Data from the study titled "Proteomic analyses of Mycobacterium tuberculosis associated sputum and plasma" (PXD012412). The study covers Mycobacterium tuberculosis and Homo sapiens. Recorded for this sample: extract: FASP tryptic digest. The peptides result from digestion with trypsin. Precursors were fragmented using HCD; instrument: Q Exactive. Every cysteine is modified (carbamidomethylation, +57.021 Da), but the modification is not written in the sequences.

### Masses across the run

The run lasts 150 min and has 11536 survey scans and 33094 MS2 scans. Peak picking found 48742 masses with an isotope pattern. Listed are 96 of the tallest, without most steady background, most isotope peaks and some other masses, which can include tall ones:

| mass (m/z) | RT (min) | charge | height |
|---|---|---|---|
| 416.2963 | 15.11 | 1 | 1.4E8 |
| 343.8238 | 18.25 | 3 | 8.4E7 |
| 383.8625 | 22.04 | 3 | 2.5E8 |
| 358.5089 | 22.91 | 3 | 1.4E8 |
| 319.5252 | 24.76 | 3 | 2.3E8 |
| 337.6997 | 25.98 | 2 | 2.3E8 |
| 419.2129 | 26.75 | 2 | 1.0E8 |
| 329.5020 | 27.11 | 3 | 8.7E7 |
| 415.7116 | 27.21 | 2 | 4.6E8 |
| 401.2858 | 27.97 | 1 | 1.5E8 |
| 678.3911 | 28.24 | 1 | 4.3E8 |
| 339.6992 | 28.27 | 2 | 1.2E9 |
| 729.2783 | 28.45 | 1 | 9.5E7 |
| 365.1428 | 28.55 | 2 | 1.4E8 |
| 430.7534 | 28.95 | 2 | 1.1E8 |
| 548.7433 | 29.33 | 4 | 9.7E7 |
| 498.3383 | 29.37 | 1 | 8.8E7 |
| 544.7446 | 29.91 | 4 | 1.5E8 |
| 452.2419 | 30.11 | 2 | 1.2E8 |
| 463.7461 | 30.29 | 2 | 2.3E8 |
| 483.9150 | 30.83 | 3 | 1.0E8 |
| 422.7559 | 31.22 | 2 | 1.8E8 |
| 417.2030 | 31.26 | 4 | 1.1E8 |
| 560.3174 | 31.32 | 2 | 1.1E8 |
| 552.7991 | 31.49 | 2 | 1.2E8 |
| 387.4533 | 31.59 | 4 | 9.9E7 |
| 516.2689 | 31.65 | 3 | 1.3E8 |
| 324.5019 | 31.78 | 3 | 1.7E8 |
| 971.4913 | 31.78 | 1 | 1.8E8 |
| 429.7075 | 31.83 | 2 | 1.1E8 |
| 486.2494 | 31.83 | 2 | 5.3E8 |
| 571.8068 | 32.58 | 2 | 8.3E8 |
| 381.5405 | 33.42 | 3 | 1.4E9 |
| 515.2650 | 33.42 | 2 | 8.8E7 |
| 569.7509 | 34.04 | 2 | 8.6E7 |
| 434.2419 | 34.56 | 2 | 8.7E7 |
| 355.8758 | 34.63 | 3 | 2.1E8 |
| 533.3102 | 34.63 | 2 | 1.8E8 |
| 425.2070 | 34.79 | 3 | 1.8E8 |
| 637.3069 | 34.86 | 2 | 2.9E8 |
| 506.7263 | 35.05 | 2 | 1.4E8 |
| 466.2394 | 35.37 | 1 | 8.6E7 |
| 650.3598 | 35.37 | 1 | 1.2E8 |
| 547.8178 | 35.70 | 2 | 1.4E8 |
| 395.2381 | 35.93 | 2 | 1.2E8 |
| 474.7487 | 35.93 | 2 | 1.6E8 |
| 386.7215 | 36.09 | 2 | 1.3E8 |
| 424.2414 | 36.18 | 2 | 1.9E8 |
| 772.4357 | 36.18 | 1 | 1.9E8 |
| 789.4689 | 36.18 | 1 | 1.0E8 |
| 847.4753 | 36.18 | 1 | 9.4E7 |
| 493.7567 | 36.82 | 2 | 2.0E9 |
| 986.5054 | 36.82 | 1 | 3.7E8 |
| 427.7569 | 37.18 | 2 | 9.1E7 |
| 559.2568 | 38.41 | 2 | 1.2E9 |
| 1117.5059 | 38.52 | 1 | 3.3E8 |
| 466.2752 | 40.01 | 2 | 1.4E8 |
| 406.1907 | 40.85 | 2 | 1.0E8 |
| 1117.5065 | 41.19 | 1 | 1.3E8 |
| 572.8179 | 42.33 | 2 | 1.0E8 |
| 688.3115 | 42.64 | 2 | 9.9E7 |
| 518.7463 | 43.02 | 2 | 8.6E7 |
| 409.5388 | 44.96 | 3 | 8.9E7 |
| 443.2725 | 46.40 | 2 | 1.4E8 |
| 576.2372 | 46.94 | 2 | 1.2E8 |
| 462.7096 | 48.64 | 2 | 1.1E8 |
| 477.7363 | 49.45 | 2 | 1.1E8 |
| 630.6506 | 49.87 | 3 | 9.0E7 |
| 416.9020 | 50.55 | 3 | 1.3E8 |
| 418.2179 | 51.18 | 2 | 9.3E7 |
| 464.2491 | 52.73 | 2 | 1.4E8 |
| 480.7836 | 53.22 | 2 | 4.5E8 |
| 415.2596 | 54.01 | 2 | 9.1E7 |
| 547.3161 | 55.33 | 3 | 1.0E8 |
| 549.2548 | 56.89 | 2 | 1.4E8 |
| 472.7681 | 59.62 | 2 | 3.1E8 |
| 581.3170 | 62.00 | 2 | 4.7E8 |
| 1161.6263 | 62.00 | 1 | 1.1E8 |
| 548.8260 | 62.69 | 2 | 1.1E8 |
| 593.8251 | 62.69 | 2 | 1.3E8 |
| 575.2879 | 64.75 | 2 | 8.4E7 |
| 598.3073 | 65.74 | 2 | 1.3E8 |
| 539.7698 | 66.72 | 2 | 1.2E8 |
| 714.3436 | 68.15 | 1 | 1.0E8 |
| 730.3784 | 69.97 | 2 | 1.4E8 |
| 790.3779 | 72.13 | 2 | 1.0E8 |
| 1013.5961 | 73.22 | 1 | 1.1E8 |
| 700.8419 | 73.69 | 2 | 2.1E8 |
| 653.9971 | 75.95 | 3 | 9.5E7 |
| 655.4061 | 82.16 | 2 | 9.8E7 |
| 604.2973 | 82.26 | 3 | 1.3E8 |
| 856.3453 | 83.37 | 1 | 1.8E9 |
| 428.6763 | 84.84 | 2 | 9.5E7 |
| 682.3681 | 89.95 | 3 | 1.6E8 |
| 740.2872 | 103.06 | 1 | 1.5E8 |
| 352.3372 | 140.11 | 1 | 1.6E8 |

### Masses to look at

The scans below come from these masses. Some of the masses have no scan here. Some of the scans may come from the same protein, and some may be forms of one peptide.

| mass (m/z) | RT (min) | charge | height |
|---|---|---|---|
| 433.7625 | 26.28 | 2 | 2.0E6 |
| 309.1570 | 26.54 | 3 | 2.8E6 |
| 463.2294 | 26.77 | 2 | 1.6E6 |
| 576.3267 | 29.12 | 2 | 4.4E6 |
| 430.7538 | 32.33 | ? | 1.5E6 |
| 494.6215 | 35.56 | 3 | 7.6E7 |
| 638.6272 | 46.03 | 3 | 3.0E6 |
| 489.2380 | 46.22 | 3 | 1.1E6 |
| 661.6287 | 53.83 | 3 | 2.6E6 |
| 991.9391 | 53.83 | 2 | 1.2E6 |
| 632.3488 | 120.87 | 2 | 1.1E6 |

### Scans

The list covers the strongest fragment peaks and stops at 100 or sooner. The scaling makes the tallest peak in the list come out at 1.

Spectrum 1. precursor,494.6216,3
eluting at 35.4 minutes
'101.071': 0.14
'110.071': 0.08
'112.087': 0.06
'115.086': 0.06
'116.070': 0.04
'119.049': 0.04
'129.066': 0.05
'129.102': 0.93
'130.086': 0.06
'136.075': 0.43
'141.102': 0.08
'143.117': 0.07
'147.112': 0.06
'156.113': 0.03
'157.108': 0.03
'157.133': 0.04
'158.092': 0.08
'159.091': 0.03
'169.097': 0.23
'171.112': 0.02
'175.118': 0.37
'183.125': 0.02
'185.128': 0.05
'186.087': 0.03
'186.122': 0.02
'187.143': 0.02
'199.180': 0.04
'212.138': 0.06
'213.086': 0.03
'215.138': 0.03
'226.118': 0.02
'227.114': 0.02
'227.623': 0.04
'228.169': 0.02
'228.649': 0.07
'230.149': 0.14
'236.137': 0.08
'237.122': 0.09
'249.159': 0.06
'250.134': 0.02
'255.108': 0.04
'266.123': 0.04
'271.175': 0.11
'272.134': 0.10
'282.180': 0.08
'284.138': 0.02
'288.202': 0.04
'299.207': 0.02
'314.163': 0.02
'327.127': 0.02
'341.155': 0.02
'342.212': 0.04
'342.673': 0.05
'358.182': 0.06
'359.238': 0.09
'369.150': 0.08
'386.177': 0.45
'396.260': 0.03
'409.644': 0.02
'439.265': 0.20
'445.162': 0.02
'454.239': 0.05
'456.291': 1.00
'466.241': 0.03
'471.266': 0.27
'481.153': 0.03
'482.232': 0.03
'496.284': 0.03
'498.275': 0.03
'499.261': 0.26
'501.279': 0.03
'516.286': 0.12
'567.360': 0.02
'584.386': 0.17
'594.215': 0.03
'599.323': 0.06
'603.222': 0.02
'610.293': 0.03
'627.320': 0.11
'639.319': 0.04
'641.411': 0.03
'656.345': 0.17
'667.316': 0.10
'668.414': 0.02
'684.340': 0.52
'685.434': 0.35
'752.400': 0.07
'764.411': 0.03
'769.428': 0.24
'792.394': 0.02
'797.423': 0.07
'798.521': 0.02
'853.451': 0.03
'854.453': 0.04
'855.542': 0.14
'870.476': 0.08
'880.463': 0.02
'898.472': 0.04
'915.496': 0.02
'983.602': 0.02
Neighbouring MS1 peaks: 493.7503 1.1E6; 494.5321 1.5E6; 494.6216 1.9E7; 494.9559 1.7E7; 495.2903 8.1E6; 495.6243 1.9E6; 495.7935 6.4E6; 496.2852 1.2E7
Peak annotations: nothing assigned
Matches: unidentified

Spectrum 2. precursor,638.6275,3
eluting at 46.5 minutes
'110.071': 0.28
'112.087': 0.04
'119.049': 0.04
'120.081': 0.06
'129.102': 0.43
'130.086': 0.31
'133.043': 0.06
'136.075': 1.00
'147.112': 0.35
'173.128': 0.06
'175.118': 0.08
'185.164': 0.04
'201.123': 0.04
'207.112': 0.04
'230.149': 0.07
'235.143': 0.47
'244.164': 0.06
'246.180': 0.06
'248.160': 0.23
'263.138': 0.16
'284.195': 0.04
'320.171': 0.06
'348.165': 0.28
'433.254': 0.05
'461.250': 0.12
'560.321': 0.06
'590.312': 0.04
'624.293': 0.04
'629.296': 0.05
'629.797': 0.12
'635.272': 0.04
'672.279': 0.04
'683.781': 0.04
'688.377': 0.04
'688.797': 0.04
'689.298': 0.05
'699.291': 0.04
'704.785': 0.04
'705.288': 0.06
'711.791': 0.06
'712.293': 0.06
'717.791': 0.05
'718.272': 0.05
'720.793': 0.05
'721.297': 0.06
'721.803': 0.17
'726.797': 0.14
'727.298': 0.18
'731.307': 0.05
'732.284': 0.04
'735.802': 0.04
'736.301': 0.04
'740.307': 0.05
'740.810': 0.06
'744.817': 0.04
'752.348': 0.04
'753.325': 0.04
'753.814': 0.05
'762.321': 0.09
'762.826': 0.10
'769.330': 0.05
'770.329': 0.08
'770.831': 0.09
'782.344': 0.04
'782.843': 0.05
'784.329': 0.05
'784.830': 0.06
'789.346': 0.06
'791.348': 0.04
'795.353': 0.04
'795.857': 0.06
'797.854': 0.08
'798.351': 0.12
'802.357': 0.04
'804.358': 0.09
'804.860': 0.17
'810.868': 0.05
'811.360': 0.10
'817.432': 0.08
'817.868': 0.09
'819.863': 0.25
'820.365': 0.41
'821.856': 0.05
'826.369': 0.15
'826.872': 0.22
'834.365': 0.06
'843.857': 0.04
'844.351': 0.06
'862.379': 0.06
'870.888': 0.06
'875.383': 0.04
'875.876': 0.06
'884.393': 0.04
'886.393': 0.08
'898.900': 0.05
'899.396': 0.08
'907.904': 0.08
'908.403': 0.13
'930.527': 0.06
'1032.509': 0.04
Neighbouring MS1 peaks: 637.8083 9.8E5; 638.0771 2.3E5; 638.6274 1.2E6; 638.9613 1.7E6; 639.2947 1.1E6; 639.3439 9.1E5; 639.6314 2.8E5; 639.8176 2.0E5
Peak annotations:
147.112,y_1
248.160,y_2
826.369,y_15++
907.904,y_16++
263.138,b_2
735.802,b_13++
784.329,b_14++
884.393,b_16++
129.102,y_1-H2O
130.086,y_1-NH3
230.149,y_2-H2O
782.344,y_14-NH3++
898.900,y_16-H2O++
899.396,y_16-NH3++
726.797,b_13-H2O++
875.383,b_16-H2O++
875.876,b_16-NH3++
235.143,a_2
110.071,imm. H
133.043,imm. C(cam)
136.075,imm. Y
727.298,b_13-H2O++ isotope
736.301,b_13++ isotope
782.843,y_14-NH3++ isotope
784.830,b_14++ isotope
826.872,y_15++ isotope
908.403,y_16++ isotope
Matches:
1) VYACEVTHQGLSSPVTK and a calcium ion in place of two protons (+37.947 Da), position not fixed by the fragments [30%]
From: Immunoglobulin kappa light chain (P0DOX7) (or a close relative), if the peptide is right

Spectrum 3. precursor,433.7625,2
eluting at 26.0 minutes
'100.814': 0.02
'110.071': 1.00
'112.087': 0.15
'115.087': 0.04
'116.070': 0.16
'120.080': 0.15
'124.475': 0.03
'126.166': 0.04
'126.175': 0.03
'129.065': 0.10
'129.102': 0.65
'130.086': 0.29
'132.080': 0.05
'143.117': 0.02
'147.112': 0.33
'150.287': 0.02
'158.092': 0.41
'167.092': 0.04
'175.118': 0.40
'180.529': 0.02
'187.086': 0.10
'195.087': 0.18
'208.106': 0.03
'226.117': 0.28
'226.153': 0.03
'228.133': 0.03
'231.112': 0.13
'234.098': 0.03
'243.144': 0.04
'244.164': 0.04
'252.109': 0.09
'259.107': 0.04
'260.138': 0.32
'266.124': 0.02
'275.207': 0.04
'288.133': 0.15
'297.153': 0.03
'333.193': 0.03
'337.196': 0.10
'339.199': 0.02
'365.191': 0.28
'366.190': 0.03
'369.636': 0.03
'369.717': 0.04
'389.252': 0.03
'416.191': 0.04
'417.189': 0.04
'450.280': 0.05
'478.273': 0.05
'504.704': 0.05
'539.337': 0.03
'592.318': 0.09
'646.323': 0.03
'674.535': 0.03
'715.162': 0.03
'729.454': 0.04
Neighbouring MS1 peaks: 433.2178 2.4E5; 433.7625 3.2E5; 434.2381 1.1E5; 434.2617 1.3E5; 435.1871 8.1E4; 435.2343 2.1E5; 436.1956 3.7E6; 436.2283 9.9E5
Peak annotations:
147.112,y_1
275.207,y_2
389.252,y_3
729.454,y_7
195.087,b_2
252.109,b_3
365.191,b_4
478.273,b_5
592.318,b_6
129.102,y_1-H2O
130.086,y_1-NH3
234.098,b_3-H2O
167.092,a_2
337.196,a_4
450.280,a_5
228.133,int(GGL)
110.071,imm. H
Matches:
1) HGGLINKK [99%]
From: Profilin-1 (PFN1, P07737)

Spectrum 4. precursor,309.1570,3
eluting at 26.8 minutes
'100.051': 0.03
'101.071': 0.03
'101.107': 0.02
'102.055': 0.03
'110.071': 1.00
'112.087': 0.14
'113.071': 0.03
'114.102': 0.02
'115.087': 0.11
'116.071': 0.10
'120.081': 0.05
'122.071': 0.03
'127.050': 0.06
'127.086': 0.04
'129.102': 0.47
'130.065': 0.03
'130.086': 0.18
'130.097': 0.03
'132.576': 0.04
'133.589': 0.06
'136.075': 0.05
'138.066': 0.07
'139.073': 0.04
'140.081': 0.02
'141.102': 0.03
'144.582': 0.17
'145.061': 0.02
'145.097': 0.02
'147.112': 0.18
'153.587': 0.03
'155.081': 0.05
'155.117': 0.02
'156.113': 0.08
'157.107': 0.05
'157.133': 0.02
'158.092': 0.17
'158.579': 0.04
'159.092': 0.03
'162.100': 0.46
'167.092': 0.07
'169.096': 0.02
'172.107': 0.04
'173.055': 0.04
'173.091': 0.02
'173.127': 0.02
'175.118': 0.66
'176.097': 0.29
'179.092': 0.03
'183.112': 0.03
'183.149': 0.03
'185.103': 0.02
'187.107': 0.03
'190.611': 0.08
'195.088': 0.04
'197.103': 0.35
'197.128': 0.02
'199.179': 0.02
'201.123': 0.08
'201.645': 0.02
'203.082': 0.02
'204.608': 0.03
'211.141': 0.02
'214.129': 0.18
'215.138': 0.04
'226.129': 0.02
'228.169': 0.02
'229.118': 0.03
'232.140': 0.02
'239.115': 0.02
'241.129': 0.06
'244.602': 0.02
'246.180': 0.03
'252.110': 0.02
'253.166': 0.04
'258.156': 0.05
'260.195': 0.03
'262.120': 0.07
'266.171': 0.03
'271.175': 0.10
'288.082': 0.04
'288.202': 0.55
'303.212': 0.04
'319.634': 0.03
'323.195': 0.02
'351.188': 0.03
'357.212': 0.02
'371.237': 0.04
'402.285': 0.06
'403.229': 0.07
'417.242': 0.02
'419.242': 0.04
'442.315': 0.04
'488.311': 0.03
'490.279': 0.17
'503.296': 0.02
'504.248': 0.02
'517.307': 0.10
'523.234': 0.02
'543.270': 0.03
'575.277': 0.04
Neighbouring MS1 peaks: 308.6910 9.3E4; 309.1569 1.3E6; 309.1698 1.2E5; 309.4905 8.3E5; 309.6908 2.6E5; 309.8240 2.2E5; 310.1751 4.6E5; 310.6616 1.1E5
Peak annotations:
175.118,y_1
288.202,y_2
403.229,y_3
575.277,y_5
214.129,b_2
351.188,b_3
176.097,b_3++
204.608,b_4++
523.234,b_5
262.120,b_5++
319.634,b_6++
157.107,y_1-H2O
158.092,y_1-NH3
271.175,y_2-NH3
197.103,b_2-NH3
167.092,b_3-H2O++
323.195,a_3
145.061,int(GD-CO)
173.055,int(GD)
195.088,int(HG)
201.123,int(DL-CO)
229.118,int(DL)
288.082,int(GDD)
110.071,imm. H
112.087,imm. R-NH3
Matches:
1) GRHGDDLR [98%]
From: Keratin, type II cytoskeletal 6A (KRT6A, P02538) (or a close relative), a common contaminant

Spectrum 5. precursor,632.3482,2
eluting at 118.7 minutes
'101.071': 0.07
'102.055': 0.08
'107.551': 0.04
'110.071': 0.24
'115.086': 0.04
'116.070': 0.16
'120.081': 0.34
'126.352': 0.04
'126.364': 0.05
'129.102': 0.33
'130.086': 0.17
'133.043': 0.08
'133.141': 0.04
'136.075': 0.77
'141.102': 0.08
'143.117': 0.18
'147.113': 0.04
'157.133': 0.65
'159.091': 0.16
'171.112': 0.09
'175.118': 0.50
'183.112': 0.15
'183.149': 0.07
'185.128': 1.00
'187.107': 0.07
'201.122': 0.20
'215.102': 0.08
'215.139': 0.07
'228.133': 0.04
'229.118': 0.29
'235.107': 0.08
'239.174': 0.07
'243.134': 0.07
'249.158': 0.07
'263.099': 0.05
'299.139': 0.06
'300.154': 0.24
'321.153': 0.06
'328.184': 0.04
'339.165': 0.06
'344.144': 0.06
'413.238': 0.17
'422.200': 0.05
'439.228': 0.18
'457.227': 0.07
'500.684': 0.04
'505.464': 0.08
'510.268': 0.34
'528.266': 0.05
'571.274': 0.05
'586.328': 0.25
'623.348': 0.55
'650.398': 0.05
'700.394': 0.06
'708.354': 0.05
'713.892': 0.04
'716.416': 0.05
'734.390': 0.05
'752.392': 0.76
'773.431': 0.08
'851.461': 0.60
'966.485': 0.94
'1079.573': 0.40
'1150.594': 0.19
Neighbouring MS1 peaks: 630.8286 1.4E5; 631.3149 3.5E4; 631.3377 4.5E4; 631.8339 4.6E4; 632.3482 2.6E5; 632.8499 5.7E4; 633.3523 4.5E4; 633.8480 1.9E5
Peak annotations:
175.118,y_1
439.228,y_3
510.268,y_4
623.348,y_5
752.392,y_6
851.461,y_7
966.485,y_8
1079.573,y_9
185.128,b_2
413.238,b_4
321.153,y_2-NH3
422.200,y_3-NH3
157.133,a_2
187.107,int(DV-CO)
201.122,int(LD-CO)
215.102,int(DV)
215.139,int(EI-CO)
229.118,int(LD)
243.134,int(EI)
300.154,int(ALD)
328.184,int(LDV)
344.144,int(DVE)
457.227,int(LDVE)
102.055,imm. E
136.075,imm. Y
Matches:
1) LALDVEIATYR [99%]
From: Keratin, type II cytoskeletal 6A (KRT6A, P02538) (or a close relative), a common contaminant

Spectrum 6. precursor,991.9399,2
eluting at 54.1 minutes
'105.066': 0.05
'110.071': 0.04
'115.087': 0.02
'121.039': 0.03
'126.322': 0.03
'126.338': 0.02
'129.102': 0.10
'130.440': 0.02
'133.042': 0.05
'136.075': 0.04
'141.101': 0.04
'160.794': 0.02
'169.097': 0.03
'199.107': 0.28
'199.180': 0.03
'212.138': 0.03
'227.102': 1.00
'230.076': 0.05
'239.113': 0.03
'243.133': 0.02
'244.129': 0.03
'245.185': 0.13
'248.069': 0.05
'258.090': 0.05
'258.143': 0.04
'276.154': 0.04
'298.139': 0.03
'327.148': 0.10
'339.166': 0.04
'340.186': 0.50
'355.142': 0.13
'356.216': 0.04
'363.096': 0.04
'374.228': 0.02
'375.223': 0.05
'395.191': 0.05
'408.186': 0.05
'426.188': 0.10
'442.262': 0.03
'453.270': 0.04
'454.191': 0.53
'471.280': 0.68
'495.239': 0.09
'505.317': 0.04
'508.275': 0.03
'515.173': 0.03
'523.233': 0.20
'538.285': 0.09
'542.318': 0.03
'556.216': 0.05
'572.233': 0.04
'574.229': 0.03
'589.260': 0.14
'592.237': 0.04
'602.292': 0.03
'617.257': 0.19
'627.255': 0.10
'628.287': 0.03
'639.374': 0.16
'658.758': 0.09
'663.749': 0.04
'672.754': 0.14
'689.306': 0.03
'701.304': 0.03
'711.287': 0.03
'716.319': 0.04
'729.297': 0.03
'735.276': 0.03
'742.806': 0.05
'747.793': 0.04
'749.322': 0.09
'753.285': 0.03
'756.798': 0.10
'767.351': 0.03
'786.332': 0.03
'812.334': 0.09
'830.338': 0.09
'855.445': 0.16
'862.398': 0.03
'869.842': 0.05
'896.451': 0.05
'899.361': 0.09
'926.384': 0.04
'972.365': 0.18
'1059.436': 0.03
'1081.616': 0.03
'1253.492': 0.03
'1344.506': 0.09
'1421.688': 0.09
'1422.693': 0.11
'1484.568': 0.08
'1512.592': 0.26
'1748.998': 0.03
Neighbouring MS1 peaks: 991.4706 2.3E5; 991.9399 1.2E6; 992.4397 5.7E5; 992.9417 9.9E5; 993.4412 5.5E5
Peak annotations:
245.185,y_2
374.228,y_3
471.280,y_4
542.318,y_5
639.374,y_6
896.451,y_8
248.069,b_2
363.096,b_3
592.237,b_5
729.297,b_6
830.338,b_7
1344.506,b_11
672.754,b_11++
1512.592,b_13
756.798,b_13++
869.842,b_15++
926.384,b_16++
356.216,y_3-H2O
453.270,y_4-H2O
574.229,b_5-H2O
711.287,b_6-H2O
812.334,b_7-H2O
972.365,b_8-H2O
663.749,b_11-H2O++
747.793,b_13-H2O++
701.304,a_6
298.139,int(APE)
340.186,int(PEL)
355.142,int(CPP)
395.191,int(PAPE)
508.275,int(PAPEL)
515.173,int(CPPC)
523.233,int(PPCPA)
110.071,imm. H
133.042,imm. C(cam)
Matches:
1) SCDKTHTCPPCPAPELL [99%]
From: Immunoglobulin gamma-1 heavy chain (P0DOX5) (or a close relative)

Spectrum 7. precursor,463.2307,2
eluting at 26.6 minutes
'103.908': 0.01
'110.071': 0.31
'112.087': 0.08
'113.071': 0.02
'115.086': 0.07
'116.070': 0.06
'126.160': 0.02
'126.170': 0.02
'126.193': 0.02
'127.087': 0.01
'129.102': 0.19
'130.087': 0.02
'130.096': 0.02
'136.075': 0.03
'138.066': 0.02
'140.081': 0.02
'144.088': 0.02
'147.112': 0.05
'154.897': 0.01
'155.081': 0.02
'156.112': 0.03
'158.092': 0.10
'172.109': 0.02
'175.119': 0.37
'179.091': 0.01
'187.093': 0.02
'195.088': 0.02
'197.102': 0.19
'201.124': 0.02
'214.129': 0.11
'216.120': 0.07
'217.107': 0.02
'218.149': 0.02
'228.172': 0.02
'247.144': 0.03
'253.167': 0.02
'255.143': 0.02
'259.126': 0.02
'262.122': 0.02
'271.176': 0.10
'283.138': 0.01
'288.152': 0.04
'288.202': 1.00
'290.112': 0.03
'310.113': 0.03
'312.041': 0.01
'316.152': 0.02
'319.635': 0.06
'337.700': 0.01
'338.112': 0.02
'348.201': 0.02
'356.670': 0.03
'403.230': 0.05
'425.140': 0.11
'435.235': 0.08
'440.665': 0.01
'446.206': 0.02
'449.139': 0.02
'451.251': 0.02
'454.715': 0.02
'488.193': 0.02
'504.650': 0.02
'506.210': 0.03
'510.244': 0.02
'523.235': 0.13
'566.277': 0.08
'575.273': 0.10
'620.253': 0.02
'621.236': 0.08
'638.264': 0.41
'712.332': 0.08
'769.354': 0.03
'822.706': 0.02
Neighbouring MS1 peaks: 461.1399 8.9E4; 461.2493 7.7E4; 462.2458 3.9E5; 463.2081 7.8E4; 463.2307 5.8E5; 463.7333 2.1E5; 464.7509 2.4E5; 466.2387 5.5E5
Same neutral mass as scan 4, at another charge and at about the same time. Shared peaks include that scan's b_2, b_5, b_5++, b_6++, y_1, y_2, y_3 and y_5.
Peak annotations:
175.119,y_1
288.202,y_2
403.230,y_3
575.273,y_5
712.332,y_6
356.670,y_6++
214.129,b_2
523.235,b_5
262.122,b_5++
638.264,b_6
319.635,b_6++
158.092,y_1-NH3
271.176,y_2-NH3
197.102,b_2-NH3
506.210,b_5-NH3
620.253,b_6-H2O
621.236,b_6-NH3
454.715,precursor-NH3++
195.088,int(HG)
310.113,int(HGD)
425.140,int(HGDD)
110.071,imm. H
112.087,imm. R-NH3
Matches:
1) GRHGDDLR [95%]
From: Keratin, type II cytoskeletal 6A (KRT6A, P02538) (or a close relative), a common contaminant

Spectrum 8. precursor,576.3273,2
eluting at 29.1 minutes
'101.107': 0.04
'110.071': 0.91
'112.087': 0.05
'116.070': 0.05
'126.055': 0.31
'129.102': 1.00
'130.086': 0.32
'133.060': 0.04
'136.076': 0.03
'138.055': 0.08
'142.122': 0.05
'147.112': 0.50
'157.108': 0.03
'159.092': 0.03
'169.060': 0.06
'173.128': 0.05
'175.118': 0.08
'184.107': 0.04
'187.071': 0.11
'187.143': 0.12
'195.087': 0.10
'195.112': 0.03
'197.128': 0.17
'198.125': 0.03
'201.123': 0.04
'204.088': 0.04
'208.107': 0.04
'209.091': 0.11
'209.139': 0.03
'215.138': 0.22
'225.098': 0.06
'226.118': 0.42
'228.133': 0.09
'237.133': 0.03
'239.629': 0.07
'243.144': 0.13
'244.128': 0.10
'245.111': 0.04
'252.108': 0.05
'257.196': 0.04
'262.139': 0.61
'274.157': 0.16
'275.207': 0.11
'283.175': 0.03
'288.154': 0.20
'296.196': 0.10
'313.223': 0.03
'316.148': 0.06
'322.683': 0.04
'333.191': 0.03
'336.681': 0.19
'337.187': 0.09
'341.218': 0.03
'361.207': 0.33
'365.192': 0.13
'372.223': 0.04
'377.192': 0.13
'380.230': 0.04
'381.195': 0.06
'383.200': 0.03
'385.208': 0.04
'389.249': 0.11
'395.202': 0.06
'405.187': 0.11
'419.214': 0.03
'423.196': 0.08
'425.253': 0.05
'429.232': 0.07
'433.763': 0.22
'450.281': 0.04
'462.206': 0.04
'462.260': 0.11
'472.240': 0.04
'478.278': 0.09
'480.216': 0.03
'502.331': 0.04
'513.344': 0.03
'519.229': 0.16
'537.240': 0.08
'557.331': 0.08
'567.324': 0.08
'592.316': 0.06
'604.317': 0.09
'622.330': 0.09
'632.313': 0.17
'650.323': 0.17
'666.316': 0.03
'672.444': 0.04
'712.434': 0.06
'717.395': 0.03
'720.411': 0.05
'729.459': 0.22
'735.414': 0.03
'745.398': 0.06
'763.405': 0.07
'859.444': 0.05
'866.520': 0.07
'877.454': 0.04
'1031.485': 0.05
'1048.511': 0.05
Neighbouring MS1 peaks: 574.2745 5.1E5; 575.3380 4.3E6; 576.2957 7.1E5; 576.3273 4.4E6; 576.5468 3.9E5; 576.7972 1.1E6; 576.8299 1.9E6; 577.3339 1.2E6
Compared with scan 3, this peptide measures about 285.13 Da heavier. The peaks in common include that scan's y_1, y_2, y_3 and y_7. Moved by the same mass: that scan's b_2 to 480.216 (b_5 here), b_3 to 537.240 (b_6 here), b_4 to 650.323 (b_7 here), b_5 to 763.405 (b_8 here), b_6 to 877.454 (b_9 here).
Peak annotations:
147.112,y_1
275.207,y_2
389.249,y_3
502.331,y_4
672.444,y_6
729.459,y_7
866.520,y_8
433.763,y_8++
187.071,b_2
423.196,b_4
480.216,b_5
537.240,b_6
650.323,b_7
763.405,b_8
877.454,b_9
129.102,y_1-H2O
130.086,y_1-NH3
257.196,y_2-H2O
372.223,y_3-NH3
712.434,y_7-NH3
425.253,y_8-NH3++
169.060,b_2-H2O
405.187,b_4-H2O
462.206,b_5-H2O
519.229,b_6-H2O
632.313,b_7-H2O
745.398,b_8-H2O
859.444,b_9-H2O
395.202,a_4
622.330,a_7
735.414,a_8
567.324,precursor-H2O++
228.133,int(GGL)
252.108,int(HGG)
341.218,int(LIN)
365.192,int(HGGL)
101.107,imm. K
110.071,imm. H
Matches:
1) EGVHGGLINKK [99%]
From: Profilin-1 (PFN1, P07737)

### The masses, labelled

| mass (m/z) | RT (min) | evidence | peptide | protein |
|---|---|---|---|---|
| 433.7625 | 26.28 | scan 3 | HGGLINKK | PFN1 |
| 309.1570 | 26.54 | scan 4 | GRHGDDLR | KRT6A (or a close relative), a contaminant |
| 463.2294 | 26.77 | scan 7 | GRHGDDLR | KRT6A (or a close relative), a contaminant |
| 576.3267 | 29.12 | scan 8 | EGVHGGLINKK | PFN1 |
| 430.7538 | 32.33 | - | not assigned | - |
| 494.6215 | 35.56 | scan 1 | not assigned | - |
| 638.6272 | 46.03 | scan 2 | VYACEVTHQGLSSPVTK + a calcium ion in place of two protons (+37.947 Da) (site open) (only a guess) | Immunoglobulin kappa light chain (P0DOX7) (or a close relative), if the peptide is right |
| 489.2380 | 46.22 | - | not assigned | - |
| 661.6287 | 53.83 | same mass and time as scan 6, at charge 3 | SCDKTHTCPPCPAPELL | Immunoglobulin gamma-1 heavy chain (P0DOX5) (or a close relative) |
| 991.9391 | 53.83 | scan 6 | SCDKTHTCPPCPAPELL | Immunoglobulin gamma-1 heavy chain (P0DOX5) (or a close relative) |
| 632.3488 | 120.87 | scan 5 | LALDVEIATYR | KRT6A (or a close relative), a contaminant |

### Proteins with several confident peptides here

- Scans 3 and 8: 2 peptides of Profilin-1 (PFN1, P07737). These scans cover residues 117-127 of its 140 residues.
- Scans 4, 5 and 7: 2 peptides of Keratin, type II cytoskeletal 6A (KRT6A, P02538), a common contaminant. These scans cover residues 368-375 and 456-466 of its 564 residues. Each could also come from a close relative.